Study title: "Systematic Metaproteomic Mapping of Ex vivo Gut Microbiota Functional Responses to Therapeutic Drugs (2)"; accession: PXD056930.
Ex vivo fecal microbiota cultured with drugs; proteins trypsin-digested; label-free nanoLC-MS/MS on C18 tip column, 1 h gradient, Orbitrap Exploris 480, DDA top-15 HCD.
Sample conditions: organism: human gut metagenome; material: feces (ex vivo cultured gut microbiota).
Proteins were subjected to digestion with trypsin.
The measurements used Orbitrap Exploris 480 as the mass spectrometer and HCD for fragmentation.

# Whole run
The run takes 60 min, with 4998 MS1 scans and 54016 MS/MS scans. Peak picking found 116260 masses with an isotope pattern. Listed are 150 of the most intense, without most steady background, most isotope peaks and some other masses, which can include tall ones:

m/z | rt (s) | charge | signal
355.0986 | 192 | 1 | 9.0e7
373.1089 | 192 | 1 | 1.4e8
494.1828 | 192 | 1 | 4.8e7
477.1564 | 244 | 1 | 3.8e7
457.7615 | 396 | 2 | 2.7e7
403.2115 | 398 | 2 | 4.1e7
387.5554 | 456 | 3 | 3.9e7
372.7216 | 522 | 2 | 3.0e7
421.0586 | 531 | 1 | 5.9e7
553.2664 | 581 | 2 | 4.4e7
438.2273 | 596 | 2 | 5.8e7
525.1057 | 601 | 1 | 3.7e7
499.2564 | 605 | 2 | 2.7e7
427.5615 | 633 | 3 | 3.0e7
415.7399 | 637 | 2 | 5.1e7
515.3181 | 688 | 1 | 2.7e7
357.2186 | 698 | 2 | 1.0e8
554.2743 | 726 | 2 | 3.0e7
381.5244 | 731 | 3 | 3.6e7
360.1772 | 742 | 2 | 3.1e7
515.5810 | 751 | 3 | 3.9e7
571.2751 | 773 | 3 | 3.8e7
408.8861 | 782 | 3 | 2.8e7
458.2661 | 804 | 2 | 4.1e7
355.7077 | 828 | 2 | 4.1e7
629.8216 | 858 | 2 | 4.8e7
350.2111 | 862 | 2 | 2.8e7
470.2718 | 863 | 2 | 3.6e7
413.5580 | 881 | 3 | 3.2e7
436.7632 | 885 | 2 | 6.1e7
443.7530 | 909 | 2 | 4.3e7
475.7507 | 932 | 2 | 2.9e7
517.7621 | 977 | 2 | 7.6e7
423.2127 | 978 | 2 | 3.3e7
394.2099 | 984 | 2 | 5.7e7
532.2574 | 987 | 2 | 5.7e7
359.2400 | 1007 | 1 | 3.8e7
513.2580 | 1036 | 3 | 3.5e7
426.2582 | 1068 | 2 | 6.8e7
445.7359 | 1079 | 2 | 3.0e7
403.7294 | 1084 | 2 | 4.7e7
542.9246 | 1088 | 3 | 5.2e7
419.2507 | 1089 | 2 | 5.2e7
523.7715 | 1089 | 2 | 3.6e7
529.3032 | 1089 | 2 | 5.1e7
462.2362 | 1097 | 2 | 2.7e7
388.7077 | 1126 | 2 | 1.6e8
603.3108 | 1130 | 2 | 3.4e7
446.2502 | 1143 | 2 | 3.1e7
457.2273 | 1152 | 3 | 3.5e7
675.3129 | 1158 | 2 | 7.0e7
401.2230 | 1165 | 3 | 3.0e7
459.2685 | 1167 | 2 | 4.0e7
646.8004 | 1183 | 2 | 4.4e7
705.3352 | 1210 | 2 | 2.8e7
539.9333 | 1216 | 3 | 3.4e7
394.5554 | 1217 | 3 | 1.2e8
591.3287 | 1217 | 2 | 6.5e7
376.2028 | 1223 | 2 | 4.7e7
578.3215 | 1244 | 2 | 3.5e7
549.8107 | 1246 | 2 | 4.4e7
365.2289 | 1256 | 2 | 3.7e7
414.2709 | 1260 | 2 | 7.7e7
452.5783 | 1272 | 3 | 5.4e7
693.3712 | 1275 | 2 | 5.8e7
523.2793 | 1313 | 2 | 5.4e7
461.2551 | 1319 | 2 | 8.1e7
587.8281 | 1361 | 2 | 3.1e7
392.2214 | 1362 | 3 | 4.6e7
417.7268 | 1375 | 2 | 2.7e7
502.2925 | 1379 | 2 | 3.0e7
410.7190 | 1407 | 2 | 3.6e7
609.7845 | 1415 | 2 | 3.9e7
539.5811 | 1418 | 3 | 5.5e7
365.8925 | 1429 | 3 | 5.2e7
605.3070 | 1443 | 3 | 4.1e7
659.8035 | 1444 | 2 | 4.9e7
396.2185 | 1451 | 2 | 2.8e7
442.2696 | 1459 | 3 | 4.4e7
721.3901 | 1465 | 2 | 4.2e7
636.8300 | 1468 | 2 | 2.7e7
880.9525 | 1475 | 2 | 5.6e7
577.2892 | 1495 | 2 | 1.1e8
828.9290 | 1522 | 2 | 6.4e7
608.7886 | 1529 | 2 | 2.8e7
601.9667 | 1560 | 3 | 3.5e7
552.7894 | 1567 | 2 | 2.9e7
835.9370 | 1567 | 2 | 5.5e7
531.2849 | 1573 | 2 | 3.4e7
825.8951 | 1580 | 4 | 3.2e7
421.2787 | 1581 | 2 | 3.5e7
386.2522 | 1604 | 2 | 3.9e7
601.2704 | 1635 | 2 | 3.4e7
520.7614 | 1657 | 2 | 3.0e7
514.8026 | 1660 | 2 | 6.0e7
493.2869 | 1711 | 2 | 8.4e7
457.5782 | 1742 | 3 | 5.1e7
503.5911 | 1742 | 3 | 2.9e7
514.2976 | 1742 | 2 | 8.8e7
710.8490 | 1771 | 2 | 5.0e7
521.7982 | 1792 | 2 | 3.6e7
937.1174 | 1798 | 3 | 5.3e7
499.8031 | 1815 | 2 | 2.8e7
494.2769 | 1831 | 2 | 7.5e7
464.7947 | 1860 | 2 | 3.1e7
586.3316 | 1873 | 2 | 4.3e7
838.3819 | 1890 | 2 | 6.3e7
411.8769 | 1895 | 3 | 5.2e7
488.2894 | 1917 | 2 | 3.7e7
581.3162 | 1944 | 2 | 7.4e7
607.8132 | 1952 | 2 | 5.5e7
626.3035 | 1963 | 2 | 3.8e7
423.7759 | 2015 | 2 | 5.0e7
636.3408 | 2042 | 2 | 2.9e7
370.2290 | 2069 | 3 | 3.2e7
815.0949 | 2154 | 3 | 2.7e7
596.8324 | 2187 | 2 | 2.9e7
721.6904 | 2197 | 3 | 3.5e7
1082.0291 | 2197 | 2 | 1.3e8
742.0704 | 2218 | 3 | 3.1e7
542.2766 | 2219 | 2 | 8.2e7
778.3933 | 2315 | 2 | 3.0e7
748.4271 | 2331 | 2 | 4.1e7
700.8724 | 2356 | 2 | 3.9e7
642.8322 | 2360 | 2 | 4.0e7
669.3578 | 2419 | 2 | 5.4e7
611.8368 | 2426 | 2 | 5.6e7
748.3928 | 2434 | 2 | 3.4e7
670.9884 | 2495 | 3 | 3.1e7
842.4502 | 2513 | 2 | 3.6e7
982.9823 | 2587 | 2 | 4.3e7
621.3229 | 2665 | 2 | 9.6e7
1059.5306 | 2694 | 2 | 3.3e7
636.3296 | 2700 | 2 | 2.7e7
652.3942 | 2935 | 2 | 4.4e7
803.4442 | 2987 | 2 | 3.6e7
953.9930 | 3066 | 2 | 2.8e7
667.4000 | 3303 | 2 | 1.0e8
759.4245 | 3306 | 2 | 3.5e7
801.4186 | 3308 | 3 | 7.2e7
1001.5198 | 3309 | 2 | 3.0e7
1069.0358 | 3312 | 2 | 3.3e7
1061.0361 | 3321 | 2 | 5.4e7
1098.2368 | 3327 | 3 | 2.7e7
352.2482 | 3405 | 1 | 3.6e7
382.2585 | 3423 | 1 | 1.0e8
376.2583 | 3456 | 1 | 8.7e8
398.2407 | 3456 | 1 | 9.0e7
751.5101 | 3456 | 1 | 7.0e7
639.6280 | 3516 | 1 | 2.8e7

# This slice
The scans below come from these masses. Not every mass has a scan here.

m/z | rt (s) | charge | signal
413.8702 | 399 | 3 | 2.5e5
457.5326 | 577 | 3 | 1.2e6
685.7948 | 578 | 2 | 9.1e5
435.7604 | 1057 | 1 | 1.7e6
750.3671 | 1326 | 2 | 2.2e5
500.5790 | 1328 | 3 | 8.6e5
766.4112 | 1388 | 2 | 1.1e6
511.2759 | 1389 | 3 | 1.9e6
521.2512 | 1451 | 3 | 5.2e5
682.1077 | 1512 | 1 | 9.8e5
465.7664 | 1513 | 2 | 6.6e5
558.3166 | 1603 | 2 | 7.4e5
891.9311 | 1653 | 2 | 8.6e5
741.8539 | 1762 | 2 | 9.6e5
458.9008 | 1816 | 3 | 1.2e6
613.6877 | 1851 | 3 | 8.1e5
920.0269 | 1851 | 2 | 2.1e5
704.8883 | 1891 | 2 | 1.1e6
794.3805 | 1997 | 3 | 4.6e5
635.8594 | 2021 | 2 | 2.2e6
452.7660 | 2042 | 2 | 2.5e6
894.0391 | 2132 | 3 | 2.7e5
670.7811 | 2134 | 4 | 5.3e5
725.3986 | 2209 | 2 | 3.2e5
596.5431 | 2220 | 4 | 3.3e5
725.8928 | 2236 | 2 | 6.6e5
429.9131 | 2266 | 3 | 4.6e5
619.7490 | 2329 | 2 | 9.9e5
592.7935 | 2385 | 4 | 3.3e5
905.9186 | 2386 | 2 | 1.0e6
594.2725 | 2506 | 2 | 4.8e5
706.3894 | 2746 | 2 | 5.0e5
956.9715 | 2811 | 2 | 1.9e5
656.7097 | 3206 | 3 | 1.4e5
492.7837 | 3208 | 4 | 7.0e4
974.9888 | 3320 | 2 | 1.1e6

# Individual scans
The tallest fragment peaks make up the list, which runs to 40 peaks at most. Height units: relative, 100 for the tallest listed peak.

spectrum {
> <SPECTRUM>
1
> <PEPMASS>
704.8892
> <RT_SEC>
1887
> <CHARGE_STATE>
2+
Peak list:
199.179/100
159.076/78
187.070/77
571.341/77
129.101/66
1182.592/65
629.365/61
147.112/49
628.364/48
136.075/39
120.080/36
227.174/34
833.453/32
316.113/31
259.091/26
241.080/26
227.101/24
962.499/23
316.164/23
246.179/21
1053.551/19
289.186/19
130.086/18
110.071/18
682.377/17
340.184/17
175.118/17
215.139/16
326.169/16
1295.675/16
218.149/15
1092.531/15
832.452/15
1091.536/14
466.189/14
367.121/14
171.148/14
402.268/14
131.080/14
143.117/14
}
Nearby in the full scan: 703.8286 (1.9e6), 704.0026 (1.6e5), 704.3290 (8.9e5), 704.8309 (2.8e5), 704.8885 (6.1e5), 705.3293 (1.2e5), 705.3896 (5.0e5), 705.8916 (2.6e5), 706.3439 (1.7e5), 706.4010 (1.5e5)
Best candidate: unknown
A peptide near this m/z would explain some peaks: DAEEEGFPELAAK [z=2] - y1 147.112, b2 187.070, y2 218.149, y3 289.186, b3 316.113, y4 402.268, y6 628.364, y8 832.452

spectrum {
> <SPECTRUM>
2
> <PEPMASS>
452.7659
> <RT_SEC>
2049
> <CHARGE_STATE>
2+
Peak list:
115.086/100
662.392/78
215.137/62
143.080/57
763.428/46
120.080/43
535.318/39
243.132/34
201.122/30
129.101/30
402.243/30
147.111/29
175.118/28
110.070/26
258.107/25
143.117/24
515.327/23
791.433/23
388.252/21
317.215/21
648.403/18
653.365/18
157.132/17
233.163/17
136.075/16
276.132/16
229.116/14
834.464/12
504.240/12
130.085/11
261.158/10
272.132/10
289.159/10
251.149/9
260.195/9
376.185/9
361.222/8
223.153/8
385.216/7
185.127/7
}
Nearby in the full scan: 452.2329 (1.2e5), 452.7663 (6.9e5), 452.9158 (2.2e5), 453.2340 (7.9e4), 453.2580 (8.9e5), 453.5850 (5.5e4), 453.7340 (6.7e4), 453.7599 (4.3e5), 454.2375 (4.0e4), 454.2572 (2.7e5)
Best candidate: LEFIINR
Confidence: fairly high
Close rivals: none in contention
Peak labels:
120.080  imm. F
175.118  y1
215.137  a2
243.132  b2
272.132  y2-NH3
289.159  y2
385.216  y3-NH3
402.243  y3
515.327  y4
662.392  y5
791.433  y6

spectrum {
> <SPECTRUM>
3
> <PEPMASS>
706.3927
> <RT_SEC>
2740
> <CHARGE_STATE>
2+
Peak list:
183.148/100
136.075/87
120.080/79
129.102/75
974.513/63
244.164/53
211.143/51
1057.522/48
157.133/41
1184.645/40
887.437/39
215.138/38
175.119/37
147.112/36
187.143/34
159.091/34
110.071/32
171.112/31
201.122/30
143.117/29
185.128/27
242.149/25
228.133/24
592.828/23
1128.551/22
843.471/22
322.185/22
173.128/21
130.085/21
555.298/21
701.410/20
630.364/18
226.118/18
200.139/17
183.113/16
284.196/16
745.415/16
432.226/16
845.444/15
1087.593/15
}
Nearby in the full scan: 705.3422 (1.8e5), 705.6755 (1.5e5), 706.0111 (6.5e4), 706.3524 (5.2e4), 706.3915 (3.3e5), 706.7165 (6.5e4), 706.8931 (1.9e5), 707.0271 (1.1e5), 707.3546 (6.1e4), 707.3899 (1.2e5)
Best candidate: GAVPIMNVVVGMPK
Confidence: high
Close rivals: none in contention
Peak labels:
129.102  y1-H2O
130.085  y1-NH3
147.112  y1
200.139  a3
228.133  b3
244.164  y2
432.226  y4
592.828  y11++
630.364  y6
843.471  y8
974.513  y9
1087.593  y10
1184.645  y11

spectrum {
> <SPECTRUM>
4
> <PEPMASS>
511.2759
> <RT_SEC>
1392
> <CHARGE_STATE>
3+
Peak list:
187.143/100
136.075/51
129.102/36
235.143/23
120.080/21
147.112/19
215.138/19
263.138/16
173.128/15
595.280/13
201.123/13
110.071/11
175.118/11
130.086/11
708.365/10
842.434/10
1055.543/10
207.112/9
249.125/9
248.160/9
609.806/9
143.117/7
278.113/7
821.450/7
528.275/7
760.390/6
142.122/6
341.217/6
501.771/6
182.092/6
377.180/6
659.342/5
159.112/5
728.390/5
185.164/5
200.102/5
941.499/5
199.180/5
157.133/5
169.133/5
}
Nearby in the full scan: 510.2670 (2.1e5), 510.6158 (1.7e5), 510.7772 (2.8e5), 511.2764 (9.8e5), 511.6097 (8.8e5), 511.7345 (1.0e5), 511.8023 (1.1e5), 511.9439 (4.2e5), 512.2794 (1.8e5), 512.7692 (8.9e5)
Best candidate: TIVYNVNHETLTK
Confidence: high
Close rivals: none in contention
Peak labels:
110.071  imm. H
129.102  y1-H2O
130.086  y1-NH3
136.075  imm. Y
147.112  y1
187.143  a2
215.138  b2
235.143  int. VY-CO
248.160  y2
263.138  int. VY
278.113  int. YN
377.180  int. VYN
528.275  y9++
609.806  y10++
659.342  y11++
728.390  y6
842.434  y7
1055.543  y9

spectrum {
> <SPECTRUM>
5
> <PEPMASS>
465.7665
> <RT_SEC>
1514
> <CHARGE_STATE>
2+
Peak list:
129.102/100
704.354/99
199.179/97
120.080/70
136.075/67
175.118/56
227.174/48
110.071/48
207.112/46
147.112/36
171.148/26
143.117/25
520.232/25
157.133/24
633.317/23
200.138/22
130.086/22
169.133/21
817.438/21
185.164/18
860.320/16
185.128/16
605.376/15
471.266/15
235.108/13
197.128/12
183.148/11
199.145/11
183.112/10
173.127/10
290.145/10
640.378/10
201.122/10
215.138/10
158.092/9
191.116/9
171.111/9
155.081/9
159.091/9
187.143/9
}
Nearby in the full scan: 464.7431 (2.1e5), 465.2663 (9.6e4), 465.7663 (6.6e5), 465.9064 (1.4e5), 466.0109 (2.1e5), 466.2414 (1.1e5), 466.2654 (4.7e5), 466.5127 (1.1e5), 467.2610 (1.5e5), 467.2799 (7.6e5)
Best candidate: unknown

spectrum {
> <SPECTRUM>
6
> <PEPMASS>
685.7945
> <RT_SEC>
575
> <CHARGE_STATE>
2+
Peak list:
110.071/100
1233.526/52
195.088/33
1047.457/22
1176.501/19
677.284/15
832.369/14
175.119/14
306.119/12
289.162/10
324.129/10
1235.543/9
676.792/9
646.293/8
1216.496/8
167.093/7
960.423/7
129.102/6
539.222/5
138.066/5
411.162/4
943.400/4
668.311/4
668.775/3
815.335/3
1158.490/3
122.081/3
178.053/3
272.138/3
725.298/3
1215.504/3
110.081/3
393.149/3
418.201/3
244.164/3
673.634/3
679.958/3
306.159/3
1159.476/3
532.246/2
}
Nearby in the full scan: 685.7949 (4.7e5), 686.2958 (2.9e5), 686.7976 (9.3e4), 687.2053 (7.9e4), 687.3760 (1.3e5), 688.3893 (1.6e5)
Best candidate: HGESQWNNENR
Confidence: high
Close rivals: none in contention
Peak labels:
110.071  imm. H
167.093  a2
175.119  y1
195.088  b2
272.138  y2-NH3
289.162  y2
306.119  b3-H2O
324.129  b3
393.149  b4-H2O
411.162  b4
418.201  y3
532.246  y4
539.222  b5
646.293  y5
676.792  precursor-H2O++
677.284  precursor-NH3++
725.298  b6
815.335  y6-NH3
832.369  y6
943.400  y7-NH3
960.423  y7
1047.457  y8
1158.490  y9-H2O
1159.476  y9-NH3
1176.501  y9
1215.504  y10-H2O
1216.496  y10-NH3
1233.526  y10

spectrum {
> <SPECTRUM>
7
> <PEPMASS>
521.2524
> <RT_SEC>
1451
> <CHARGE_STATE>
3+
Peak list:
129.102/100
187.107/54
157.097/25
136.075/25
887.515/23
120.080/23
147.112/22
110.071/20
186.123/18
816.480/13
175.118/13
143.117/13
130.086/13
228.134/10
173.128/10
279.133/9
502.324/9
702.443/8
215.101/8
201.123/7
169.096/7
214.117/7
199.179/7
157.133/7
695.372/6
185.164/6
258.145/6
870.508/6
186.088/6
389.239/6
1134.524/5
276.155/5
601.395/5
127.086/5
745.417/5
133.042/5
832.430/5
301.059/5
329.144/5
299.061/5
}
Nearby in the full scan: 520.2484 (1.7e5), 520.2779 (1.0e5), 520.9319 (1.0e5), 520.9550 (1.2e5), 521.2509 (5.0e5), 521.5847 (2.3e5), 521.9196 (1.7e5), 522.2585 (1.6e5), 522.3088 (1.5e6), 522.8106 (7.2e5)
Best candidate: DVNVGNMHFSEGKK
Confidence: fairly high
Close rivals: none in contention
Peak labels:
110.071  imm. H
120.080  imm. F
129.102  y1-H2O
130.086  y1-NH3
147.112  y1
187.107  a2
215.101  b2
329.144  b3
695.372  y6
832.430  y7
1134.524  y10

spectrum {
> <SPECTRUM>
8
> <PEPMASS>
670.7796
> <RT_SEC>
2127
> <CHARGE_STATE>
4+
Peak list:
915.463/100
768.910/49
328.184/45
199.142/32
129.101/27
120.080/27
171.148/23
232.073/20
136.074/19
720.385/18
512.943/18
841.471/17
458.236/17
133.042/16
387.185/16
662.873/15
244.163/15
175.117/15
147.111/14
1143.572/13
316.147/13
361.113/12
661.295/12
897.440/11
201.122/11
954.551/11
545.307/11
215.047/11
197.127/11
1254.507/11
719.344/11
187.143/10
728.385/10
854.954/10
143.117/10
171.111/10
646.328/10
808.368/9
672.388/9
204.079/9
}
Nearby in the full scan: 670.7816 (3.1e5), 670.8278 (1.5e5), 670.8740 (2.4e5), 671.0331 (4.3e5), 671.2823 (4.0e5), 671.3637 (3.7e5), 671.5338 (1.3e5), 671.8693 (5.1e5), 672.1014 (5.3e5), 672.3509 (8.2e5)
Best candidate: AC[Carbamidomethyl]EAC[Carbamidomethyl]GNSQTPHIMDEAFSFHDR
Confidence: fairly high
Close rivals: none in contention
Peak labels:
120.080  imm. F
133.042  imm. C(cam)
175.117  y1
204.079  a2
232.073  b2
361.113  b3
661.295  y5
808.368  y6
1254.507  y10
Probably co-isolated: SDIALIQIQDPK [z=2] - y1 147.111, y2 244.163, b3 316.147, b4 387.185, y6 728.385, y7 841.471, y8 954.551

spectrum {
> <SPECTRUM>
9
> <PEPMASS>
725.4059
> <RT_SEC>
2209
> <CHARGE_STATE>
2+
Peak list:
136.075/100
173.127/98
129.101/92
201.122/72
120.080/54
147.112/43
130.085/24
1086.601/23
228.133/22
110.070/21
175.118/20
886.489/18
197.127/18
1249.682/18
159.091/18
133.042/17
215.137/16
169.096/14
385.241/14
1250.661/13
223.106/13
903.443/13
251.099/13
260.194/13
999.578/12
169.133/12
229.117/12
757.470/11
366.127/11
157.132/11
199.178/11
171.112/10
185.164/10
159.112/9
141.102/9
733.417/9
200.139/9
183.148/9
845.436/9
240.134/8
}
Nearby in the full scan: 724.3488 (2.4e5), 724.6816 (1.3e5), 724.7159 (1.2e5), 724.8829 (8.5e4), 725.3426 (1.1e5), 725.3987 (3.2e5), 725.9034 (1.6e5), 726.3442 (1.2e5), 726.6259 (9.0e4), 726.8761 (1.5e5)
Best candidate: TVYSLENGNVLLK
Confidence: fairly high
Close rivals: none in contention
Peak labels:
129.101  y1-H2O
130.085  y1-NH3
136.075  imm. Y
147.112  y1
173.127  a2
201.122  b2
223.106  int. YS-CO
251.099  int. YS
260.194  y2
757.470  y7
886.489  y8
999.578  y9
1086.601  y10
1249.682  y11

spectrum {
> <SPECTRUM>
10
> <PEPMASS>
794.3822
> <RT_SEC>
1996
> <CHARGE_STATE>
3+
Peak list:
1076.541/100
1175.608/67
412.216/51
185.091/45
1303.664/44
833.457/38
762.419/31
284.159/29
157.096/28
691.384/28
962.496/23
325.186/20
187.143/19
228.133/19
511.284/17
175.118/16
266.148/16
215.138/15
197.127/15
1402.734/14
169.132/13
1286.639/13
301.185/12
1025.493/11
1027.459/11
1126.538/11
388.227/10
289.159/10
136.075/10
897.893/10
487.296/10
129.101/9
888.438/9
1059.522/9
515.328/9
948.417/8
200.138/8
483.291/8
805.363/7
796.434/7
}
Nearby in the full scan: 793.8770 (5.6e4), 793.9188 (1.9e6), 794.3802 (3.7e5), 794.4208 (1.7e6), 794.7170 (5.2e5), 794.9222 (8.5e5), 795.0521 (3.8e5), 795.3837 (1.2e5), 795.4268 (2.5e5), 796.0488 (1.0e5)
Best candidate: LTLGTTGEYSTMTHEEDAAVVR
Confidence: fairly high
Close rivals: none in contention
Peak labels:
136.075  imm. Y
175.118  y1
187.143  a2
197.127  b2-H2O
215.138  b2
515.328  y5
888.438  y8
897.893  y16++
948.417  y17++
1025.493  y9
1027.459  y19++
1126.538  y10

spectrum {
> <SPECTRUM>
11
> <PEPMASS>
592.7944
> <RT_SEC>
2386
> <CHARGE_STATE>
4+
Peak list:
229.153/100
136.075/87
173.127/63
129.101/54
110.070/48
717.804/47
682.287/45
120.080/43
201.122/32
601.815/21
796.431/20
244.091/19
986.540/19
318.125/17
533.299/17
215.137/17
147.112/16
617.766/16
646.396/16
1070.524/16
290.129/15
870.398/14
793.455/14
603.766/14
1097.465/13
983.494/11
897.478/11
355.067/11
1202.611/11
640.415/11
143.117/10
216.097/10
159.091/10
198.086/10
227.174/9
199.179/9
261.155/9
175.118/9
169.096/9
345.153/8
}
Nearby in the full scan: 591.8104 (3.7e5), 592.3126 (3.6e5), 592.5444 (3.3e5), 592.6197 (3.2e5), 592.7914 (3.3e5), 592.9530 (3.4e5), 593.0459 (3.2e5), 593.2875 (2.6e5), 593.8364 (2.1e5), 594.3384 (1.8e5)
Best candidate: MWINTYNELPAHTPFGGYKK with an M+1 precursor
Confidence: medium
Close rivals: MWIN[Deamidated]TYNELPAHTPFGGYKK (very low); MWINTYN[Deamidated]ELPAHTPFGGYKK (very low)
The extra dalton could be deamidation or an isotope peak.
Peak labels (first sequence):
110.070  imm. H
120.080  imm. F
129.101  y1-H2O
136.075  imm. Y
147.112  y1
159.091  imm. W
290.129  a2
318.125  b2
601.815  y11++
796.431  y7
897.478  y8

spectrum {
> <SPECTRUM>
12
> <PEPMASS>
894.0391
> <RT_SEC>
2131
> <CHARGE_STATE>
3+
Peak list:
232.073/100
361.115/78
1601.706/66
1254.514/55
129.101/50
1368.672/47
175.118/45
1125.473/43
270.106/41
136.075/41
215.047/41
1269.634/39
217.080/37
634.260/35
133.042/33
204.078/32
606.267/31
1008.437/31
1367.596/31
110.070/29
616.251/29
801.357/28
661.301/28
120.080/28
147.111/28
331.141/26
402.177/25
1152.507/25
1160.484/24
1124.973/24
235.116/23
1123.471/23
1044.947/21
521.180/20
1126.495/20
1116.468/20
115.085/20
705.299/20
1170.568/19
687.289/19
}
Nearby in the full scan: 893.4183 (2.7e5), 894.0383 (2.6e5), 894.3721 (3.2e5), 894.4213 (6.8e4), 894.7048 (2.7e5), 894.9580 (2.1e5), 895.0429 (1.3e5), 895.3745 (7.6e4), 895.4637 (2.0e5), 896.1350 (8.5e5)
Same neutral mass as scan 8, in a different charge state and at about the same time. Shared peaks include scan 8's b2, b3, y1, y5 and y10.
Best candidate: AC[Carbamidomethyl]EAC[Carbamidomethyl]GNSQTPHIMDEAFSFHDR
Confidence: high
Close rivals: none in contention
Peak labels:
110.070  imm. H
120.080  imm. F
133.042  imm. C(cam)
175.118  y1
204.078  a2
232.073  b2
235.116  int. PH
361.115  b3
661.301  y5
801.357  y13++
1008.437  y8
1044.947  y18++
1123.471  y9
1124.973  y19++
1125.473  y19++ isotope
1160.484  y20++
1254.514  y10
1367.596  y11
1601.706  y13

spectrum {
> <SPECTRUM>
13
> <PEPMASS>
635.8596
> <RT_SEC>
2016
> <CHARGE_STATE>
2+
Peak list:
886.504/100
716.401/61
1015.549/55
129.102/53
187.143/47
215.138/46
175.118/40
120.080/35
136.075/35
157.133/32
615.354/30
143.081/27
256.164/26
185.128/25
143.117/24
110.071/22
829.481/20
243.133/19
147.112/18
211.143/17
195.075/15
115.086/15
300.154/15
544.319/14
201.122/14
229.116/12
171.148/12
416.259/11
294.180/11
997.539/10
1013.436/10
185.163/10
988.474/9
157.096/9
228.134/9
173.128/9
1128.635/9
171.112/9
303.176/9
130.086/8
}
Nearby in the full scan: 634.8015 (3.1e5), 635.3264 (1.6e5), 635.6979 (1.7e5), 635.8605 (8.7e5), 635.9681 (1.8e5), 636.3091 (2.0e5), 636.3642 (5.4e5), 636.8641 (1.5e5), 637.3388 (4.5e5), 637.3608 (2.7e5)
Best candidate: AALEGLTAQLQR
Confidence: high
Close rivals: none in contention
Peak labels:
115.086  a2
143.081  b2
143.117  int. GL-CO
157.133  int. AL-CO
171.112  int. GL
175.118  y1
185.128  int. AL
187.143  int. LT-CO
215.138  int. LT
243.133  int. LE
256.164  b3
300.154  int. LEG
303.176  y2
416.259  y3
544.319  y4
615.354  y5
716.401  y6
829.481  y7
886.504  y8
997.539  y9-H2O
1015.549  y9
1128.635  y10

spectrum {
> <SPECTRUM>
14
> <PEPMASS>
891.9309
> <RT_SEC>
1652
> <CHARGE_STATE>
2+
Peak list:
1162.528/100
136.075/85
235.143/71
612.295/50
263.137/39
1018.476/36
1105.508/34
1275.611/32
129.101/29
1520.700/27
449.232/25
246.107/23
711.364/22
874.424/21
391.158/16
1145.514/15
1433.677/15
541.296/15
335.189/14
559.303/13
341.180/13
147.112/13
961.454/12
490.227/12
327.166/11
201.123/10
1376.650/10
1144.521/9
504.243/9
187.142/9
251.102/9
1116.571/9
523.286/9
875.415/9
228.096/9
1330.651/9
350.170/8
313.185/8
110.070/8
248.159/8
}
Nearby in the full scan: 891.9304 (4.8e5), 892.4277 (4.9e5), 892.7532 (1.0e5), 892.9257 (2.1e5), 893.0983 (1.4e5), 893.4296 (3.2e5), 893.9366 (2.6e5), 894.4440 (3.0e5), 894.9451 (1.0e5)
Best candidate: VYSGTLGSGSYVYNSTK
Confidence: high
Close rivals: none in contention
Peak labels:
129.101  y1-H2O
136.075  imm. Y
147.112  y1
228.096  int. SGT-H2O
235.143  a2
246.107  int. SGT
248.159  y2
251.102  int. YS
263.137  b2
335.189  y3
350.170  b3
449.232  y4
490.227  b5-H2O
612.295  y5
711.364  y6
874.424  y7
961.454  y8
1018.476  y9
1105.508  y10
1144.521  y11-H2O
1162.528  y11
1275.611  y12
1376.650  y13
1433.677  y14
1520.700  y15

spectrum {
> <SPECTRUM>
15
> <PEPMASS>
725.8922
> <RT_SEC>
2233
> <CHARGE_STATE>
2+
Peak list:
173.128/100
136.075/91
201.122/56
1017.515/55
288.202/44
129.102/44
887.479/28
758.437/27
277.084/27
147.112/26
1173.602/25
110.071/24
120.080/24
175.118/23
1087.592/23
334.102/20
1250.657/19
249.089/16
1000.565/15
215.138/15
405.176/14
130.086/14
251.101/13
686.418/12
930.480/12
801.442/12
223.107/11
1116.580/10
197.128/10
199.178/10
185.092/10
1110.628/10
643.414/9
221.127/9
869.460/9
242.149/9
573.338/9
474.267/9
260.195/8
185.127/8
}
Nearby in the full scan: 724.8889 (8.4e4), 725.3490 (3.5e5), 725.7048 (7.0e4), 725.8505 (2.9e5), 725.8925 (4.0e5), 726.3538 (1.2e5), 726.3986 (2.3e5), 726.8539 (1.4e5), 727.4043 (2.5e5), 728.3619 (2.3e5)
Compared with scan 9, the neutral mass is about 0.97 Da heavier. The peaks in common include scan 9's b2, y1 and y2. Moved by the same mass: scan 9's y7 to 758.437, y8 to 887.479, y9 to 1000.565, y10 to 1087.592, y11 to 1250.657.
Best candidate: TVYSLEN[Deamidated]GNVLLK
Confidence: high
Close rivals: none in contention
Peak labels:
129.102  y1-H2O
130.086  y1-NH3
136.075  imm. Y
147.112  y1
173.128  a2
201.122  b2
223.107  int. YS-CO
251.101  int. YS
260.195  y2
643.414  y6
758.437  y7
869.460  y8-H2O
887.479  y8
1000.565  y9
1087.592  y10
1250.657  y11

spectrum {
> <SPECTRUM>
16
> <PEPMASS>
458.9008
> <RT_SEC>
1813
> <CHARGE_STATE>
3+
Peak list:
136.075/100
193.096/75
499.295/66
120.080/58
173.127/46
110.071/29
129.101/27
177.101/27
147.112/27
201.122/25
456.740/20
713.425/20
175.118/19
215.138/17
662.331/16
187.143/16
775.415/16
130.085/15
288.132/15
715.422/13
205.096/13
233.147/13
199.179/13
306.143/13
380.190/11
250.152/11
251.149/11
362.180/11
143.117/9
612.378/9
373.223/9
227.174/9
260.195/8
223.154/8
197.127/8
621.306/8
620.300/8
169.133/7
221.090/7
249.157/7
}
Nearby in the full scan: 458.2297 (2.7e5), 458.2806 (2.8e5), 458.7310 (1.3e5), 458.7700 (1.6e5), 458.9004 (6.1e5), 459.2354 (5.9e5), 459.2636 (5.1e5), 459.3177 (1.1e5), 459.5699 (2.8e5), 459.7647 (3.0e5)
Best candidate: GYEIHISDEALK
Confidence: high
Close rivals: none in contention
Peak labels:
110.071  imm. H
129.101  y1-H2O
130.085  y1-NH3
136.075  imm. Y
147.112  y1
193.096  a2
221.090  b2
260.195  y2
362.180  int. EIH-H2O
380.190  int. EIH
456.740  y8++
662.331  y6
775.415  y7

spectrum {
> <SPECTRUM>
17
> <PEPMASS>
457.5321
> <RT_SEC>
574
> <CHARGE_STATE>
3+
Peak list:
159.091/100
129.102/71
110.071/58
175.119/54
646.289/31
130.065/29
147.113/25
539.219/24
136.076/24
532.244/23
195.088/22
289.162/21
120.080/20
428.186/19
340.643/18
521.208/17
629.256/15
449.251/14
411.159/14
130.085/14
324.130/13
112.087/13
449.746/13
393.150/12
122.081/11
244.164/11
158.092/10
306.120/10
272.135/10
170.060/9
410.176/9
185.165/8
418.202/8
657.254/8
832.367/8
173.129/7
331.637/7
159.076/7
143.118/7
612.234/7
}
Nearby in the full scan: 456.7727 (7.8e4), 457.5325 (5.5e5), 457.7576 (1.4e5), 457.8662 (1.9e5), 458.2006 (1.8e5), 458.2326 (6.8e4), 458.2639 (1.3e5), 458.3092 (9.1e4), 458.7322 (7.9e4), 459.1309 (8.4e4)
Same neutral mass as scan 6, at another charge and at about the same time. Shared peaks include scan 6's b4, b5, y1, y2, y3, y4, y5 and y6.
Best candidate: HGESQWNNENR
Confidence: high
Close rivals: none in contention
Peak labels:
110.071  imm. H
112.087  imm. R-NH3
158.092  y1-NH3
159.091  imm. W
175.119  y1
195.088  b2
272.135  y2-NH3
289.162  y2
306.120  b3-H2O
324.130  b3
393.150  b4-H2O
411.159  b4
418.202  y3
521.208  b5-H2O
532.244  y4
539.219  b5
629.256  y5-NH3
646.289  y5
832.367  y6

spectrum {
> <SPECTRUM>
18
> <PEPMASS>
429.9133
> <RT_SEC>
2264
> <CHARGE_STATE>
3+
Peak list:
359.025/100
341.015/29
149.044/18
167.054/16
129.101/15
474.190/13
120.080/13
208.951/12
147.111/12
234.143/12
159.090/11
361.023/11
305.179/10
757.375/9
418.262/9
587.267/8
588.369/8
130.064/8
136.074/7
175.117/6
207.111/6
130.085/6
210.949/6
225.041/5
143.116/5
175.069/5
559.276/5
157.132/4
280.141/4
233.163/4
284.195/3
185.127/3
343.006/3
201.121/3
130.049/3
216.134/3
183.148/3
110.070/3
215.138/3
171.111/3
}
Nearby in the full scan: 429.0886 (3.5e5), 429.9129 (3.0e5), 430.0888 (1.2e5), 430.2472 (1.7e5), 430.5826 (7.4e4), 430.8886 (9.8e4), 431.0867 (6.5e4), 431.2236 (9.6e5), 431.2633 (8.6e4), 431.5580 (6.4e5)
Best candidate: DSDRILGILASK
Confidence: high
Close rivals: none in contention
Peak labels:
129.101  y1-H2O
130.085  y1-NH3
147.111  y1
175.069  a2
201.121  y4-NH3++
216.134  y2-H2O
234.143  y2
284.195  int. ILG
305.179  y3
418.262  y4
474.190  b4
559.276  a5
587.267  b5
588.369  y6
757.375  b7

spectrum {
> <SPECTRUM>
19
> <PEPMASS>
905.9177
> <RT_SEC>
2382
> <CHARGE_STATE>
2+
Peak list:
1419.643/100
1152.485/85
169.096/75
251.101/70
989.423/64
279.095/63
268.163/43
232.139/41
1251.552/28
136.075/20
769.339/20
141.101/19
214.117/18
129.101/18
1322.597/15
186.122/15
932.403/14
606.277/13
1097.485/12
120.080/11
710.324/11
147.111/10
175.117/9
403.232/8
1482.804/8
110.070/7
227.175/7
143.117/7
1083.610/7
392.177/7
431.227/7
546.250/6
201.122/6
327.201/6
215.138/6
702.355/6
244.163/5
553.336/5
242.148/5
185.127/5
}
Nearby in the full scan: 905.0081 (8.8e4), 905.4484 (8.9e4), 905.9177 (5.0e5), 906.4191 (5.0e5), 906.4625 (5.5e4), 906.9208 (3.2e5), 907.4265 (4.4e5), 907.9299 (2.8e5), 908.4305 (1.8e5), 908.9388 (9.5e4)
Best candidate: DYIPAVYGYYSTADGR
Confidence: high
Close rivals: none in contention
Peak labels:
136.075  imm. Y
141.101  int. PA-CO
169.096  int. PA
175.117  y1
232.139  y2
251.101  a2
268.163  int. PAV
279.095  b2
392.177  b3
431.227  int. PAVY
606.277  y6
710.324  y13++
769.339  y7
932.403  y8
989.423  y9
1152.485  y10
1251.552  y11
1322.597  y12
1419.643  y13

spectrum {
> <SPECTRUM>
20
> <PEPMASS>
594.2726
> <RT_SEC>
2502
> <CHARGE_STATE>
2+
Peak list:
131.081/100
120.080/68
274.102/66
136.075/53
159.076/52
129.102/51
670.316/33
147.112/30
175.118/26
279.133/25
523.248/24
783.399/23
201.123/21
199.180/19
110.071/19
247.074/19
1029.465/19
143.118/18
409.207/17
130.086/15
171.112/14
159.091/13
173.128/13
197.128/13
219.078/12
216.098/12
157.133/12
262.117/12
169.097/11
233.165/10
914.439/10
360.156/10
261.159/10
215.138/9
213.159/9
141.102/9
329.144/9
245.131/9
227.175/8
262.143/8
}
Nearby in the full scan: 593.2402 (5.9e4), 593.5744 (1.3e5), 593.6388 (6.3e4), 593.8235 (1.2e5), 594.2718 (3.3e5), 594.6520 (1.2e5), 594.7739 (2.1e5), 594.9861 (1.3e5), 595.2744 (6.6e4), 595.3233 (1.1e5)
Best candidate: SADMLFNFDK
Confidence: high
Close rivals: none in contention
Peak labels:
120.080  imm. F
129.102  y1-H2O
130.086  y1-NH3
131.081  a2
147.112  y1
159.076  b2
219.078  int. DM-CO
233.165  int. LF-CO
245.131  int. ML
247.074  int. DM
261.159  int. LF
262.117  int. FN
274.102  b3
360.156  int. DML
409.207  y3
523.248  y4
670.316  y5
783.399  y6
914.439  y7
1029.465  y8

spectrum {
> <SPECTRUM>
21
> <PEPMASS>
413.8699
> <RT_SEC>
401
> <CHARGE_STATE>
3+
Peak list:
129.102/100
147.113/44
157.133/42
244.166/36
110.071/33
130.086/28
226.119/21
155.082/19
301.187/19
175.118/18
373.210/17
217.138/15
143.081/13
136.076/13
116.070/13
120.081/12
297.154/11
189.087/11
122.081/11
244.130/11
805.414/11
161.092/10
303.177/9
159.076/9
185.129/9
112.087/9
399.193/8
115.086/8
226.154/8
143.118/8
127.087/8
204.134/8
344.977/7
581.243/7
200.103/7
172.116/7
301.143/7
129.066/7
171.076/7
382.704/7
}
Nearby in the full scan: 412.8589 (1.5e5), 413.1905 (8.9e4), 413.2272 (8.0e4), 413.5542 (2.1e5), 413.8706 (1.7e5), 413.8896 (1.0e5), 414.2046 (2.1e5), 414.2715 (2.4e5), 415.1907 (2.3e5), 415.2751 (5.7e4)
Best candidate: ALSTNNEHPEK
Confidence: medium
Close rivals: none in contention
Peak labels:
110.071  imm. H
129.102  y1-H2O
130.086  y1-NH3
147.113  y1
157.133  a2
185.129  b2
244.166  a3
373.210  b4

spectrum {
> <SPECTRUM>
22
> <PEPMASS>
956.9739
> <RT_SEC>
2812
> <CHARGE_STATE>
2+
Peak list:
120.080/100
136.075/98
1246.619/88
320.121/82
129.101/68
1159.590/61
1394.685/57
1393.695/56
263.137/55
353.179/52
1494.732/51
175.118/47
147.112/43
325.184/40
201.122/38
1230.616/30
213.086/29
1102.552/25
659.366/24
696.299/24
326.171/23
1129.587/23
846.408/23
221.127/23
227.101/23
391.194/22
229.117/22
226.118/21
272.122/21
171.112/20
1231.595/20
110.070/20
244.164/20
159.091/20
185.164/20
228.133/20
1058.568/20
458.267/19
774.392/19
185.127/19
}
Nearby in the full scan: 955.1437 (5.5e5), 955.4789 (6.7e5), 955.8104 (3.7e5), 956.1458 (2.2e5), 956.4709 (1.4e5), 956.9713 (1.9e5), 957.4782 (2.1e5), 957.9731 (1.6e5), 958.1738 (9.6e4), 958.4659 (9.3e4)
Best candidate: FGDVTFSGSQIDEELLR
Confidence: fairly high
Close rivals: none in contention
Peak labels:
120.080  imm. F
175.118  y1
272.122  int. GDV
320.121  b3
659.366  y5
774.392  y6
846.408  y15-NH3++
1102.552  y9
1159.590  y10
1246.619  y11
1393.695  y12
1494.732  y13

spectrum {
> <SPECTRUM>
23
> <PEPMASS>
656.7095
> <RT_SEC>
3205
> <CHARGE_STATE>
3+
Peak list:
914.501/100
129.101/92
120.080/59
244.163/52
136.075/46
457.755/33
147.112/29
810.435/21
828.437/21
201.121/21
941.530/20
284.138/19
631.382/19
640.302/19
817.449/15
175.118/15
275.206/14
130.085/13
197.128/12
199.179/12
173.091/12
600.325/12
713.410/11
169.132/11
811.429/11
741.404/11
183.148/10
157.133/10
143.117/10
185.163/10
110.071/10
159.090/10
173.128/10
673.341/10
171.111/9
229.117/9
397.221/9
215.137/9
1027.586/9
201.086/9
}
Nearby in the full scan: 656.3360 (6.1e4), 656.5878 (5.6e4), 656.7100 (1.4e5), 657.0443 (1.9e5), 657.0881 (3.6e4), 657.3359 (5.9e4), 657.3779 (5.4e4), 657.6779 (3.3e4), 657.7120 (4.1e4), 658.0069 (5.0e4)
Best candidate: DLKLDGVSLLPWLQDKK
Confidence: high
Close rivals: none in contention
Peak labels:
129.101  y1-H2O
130.085  y1-NH3
147.112  y1
159.090  imm. W
201.121  a2
229.117  b2
275.206  y2
284.138  int. PW
397.221  int. LPW
457.755  y7++
640.302  int. PWLQD
713.410  a7
741.404  b7
810.435  b8-H2O
817.449  y6
828.437  b8
914.501  y7
941.530  b9
1027.586  y8

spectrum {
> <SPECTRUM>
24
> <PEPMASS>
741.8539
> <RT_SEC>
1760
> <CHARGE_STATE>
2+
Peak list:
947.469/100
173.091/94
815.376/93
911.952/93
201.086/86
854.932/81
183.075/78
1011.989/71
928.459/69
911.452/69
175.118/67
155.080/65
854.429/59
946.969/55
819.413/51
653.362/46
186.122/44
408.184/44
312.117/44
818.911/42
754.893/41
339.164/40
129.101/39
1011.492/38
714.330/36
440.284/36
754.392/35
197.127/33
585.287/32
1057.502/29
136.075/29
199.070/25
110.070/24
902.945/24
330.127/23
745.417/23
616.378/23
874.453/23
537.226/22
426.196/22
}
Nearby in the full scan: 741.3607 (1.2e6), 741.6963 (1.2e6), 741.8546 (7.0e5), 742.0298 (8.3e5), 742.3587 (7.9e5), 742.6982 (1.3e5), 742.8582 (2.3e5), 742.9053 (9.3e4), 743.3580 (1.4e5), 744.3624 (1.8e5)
Best candidate: [Gln->pyro-Glu]-QINSELTEC[Carbamidomethyl]HIR
Confidence: high
Close rivals: none in contention
Peak labels:
110.070  imm. H
175.118  y1
197.127  a2
339.164  b3
408.184  b4-H2O
426.196  b4
537.226  b5-H2O
585.287  y4
714.330  y5
815.376  y6
928.459  y7
1057.502  y8

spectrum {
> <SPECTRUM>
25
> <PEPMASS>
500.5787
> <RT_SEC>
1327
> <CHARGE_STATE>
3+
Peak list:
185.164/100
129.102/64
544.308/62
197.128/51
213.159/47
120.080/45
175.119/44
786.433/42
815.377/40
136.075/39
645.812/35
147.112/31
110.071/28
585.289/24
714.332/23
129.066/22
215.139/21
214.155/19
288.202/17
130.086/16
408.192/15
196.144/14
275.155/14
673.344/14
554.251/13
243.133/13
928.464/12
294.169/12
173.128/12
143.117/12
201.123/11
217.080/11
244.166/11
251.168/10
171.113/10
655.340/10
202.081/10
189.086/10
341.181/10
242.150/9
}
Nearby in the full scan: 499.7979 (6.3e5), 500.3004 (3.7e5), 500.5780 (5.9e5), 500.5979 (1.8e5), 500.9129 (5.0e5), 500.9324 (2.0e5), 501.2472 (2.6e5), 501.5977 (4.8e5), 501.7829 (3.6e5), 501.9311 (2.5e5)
Against scan 24, this peptide measures about 17.02 Da heavier. Shared peaks include scan 24's y1, y4, y5, y6 and y7.
Best candidate: QINSELTEC[Carbamidomethyl]HIR
Confidence: high
Close rivals: none in contention
Peak labels:
110.071  imm. H
175.119  y1
214.155  a2
242.150  b2
288.202  y2
408.192  y6++
554.251  b5-H2O
585.289  y4
714.332  y5
815.377  y6
928.464  y7

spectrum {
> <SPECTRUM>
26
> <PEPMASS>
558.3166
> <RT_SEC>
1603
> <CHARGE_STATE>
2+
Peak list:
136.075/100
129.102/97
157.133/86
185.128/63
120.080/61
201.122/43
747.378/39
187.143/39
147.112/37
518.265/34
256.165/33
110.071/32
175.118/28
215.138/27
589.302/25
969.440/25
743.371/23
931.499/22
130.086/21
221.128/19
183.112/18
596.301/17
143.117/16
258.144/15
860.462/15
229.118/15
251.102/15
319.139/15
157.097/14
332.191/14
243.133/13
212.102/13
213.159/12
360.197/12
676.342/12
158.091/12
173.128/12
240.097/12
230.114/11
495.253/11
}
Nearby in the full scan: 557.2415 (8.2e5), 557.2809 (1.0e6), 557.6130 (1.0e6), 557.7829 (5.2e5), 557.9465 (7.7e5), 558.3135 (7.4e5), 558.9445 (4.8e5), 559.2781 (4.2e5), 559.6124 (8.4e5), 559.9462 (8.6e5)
Best candidate: ALAIAC[Carbamidomethyl]QLQK
Confidence: high
Close rivals: none in contention
Peak labels:
129.102  y1-H2O
130.086  y1-NH3
147.112  y1
157.133  a2
185.128  b2
256.165  b3
258.144  y2-NH3
676.342  y5
747.378  y6
860.462  y7
931.499  y8
Probably co-isolated: LEAQHAFGDIAGTGAGR [z=3] - y1 175.118, b2 243.133, y4 360.197, y6 518.265, y7 589.302, b9 969.440

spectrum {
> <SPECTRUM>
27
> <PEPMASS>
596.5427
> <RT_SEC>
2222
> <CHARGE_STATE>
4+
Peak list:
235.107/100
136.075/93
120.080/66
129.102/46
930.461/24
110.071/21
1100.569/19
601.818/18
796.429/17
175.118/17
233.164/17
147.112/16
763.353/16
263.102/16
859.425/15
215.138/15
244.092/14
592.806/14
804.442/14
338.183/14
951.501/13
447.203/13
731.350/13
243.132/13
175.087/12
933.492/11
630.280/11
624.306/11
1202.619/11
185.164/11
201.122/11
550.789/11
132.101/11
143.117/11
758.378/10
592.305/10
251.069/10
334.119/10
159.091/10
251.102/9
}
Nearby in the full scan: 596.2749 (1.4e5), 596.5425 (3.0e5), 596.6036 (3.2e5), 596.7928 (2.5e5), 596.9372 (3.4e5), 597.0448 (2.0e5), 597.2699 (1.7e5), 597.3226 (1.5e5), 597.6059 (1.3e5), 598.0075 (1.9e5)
Best candidate: M[Oxidation]WINTYNELPAHTPFGGYKK
Confidence: fairly high
Close rivals: none in contention
Peak labels:
110.071  imm. H
120.080  imm. F
129.102  y1-H2O
136.075  imm. Y
147.112  y1
159.091  imm. W
334.119  b2
447.203  b3
592.806  y11-H2O++
601.818  y11++
796.429  y7
1202.619  y11
Probably co-isolated: DFDYM[Oxidation]GLATKYEYR [z=3] - y1 175.118, b2 263.102, y2 338.183, y4 630.280, y5 758.378, y6 859.425, y7 930.461, y9 1100.569

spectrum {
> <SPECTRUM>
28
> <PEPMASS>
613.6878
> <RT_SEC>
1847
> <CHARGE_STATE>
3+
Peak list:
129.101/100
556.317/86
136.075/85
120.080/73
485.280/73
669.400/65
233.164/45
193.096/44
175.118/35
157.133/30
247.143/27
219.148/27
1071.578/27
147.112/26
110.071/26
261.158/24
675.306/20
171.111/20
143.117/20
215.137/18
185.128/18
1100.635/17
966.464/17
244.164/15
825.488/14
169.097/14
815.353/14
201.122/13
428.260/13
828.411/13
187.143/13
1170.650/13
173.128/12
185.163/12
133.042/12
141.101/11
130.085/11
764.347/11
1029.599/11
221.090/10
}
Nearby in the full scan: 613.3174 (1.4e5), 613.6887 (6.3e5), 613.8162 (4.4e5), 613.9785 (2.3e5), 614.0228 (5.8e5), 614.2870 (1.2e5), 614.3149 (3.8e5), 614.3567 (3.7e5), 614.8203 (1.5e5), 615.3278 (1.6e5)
Best candidate: VFLKPAAEGTGVIAGGPVR
Confidence: fairly high
Close rivals: none in contention
Peak labels:
120.080  imm. F
175.118  y1
219.148  a2
247.143  b2
428.260  y4
485.280  y5
556.317  y6
669.400  y7
825.488  y9
1071.578  b11
1170.650  b12

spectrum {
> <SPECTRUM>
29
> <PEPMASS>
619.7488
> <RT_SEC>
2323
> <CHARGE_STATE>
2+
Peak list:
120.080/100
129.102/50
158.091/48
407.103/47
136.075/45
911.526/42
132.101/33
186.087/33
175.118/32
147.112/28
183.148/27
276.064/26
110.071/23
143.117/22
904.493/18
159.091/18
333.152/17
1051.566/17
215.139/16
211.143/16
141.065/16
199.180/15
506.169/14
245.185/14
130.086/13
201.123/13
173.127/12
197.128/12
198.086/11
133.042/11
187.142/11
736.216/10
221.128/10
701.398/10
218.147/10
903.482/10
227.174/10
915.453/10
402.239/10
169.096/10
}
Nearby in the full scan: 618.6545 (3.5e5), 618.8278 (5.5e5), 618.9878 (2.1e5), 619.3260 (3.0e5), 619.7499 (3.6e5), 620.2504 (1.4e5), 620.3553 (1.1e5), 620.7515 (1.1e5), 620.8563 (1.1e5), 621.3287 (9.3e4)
Best candidate: C[Carbamidomethyl]DMVDDEELL
Confidence: fairly high
Close rivals: none in contention
Peak labels:
132.101  y1
133.042  a1
227.174  y2-H2O
245.185  y2
276.064  b2
407.103  b3
506.169  b4
736.216  b6

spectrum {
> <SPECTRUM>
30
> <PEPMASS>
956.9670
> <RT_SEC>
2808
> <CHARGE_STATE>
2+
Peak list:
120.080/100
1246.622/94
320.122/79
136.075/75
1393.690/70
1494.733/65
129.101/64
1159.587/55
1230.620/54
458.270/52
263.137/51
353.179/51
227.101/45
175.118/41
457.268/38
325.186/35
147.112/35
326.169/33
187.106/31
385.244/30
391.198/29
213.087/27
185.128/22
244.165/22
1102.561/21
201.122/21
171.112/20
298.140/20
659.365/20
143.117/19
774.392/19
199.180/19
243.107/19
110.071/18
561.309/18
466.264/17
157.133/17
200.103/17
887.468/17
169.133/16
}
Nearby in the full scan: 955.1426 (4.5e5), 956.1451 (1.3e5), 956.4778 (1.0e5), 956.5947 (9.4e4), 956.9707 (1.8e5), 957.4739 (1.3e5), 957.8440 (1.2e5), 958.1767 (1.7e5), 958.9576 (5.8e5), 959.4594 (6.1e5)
The same precursor as scan 22 and at about the same time. Recurring here: scan 22's y1, y5, y6, y9, y10, y11, y12 and y13.
Best candidate: FGDVTFSGSQIDEELLR
Confidence: high
Close rivals: none in contention
Peak labels:
120.080  imm. F
175.118  y1
320.122  b3
659.365  y5
774.392  y6
887.468  y7
1102.561  y9
1159.587  y10
1246.622  y11
1393.690  y12
1494.733  y13

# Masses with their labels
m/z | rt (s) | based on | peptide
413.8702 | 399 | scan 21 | ALSTNNEHPEK (uncertain)
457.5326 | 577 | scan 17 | HGESQWNNENR
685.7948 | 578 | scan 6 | HGESQWNNENR
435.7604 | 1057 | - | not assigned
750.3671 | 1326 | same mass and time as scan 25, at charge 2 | QINSELTEC[Carbamidomethyl]HIR
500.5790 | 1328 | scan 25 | QINSELTEC[Carbamidomethyl]HIR
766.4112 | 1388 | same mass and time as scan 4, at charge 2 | TIVYNVNHETLTK
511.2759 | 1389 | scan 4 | TIVYNVNHETLTK
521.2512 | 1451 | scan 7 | DVNVGNMHFSEGKK
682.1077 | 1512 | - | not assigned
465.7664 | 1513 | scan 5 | not assigned
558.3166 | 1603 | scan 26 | ALAIAC[Carbamidomethyl]QLQK
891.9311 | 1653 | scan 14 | VYSGTLGSGSYVYNSTK
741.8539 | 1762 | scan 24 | [Gln->pyro-Glu]-QINSELTEC[Carbamidomethyl]HIR
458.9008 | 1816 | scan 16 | GYEIHISDEALK
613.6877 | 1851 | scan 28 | VFLKPAAEGTGVIAGGPVR
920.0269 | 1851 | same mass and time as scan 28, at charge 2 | VFLKPAAEGTGVIAGGPVR
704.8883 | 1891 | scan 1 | not assigned
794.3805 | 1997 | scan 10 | LTLGTTGEYSTMTHEEDAAVVR
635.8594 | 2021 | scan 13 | AALEGLTAQLQR
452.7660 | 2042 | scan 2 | LEFIINR
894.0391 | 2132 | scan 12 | AC[Carbamidomethyl]EAC[Carbamidomethyl]GNSQTPHIMDEAFSFHDR
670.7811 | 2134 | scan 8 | AC[Carbamidomethyl]EAC[Carbamidomethyl]GNSQTPHIMDEAFSFHDR
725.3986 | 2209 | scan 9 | TVYSLENGNVLLK
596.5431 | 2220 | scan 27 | M[Oxidation]WINTYNELPAHTPFGGYKK
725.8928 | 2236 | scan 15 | TVYSLEN[Deamidated]GNVLLK
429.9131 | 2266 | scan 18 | DSDRILGILASK
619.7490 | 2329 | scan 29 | C[Carbamidomethyl]DMVDDEELL
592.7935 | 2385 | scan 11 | MWINTYNELPAHTPFGGYKK with an M+1 precursor (uncertain)
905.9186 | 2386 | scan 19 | DYIPAVYGYYSTADGR
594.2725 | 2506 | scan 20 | SADMLFNFDK
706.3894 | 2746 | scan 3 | GAVPIMNVVVGMPK
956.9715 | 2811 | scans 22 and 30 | FGDVTFSGSQIDEELLR
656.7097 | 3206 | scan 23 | DLKLDGVSLLPWLQDKK
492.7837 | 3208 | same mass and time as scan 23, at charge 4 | DLKLDGVSLLPWLQDKK
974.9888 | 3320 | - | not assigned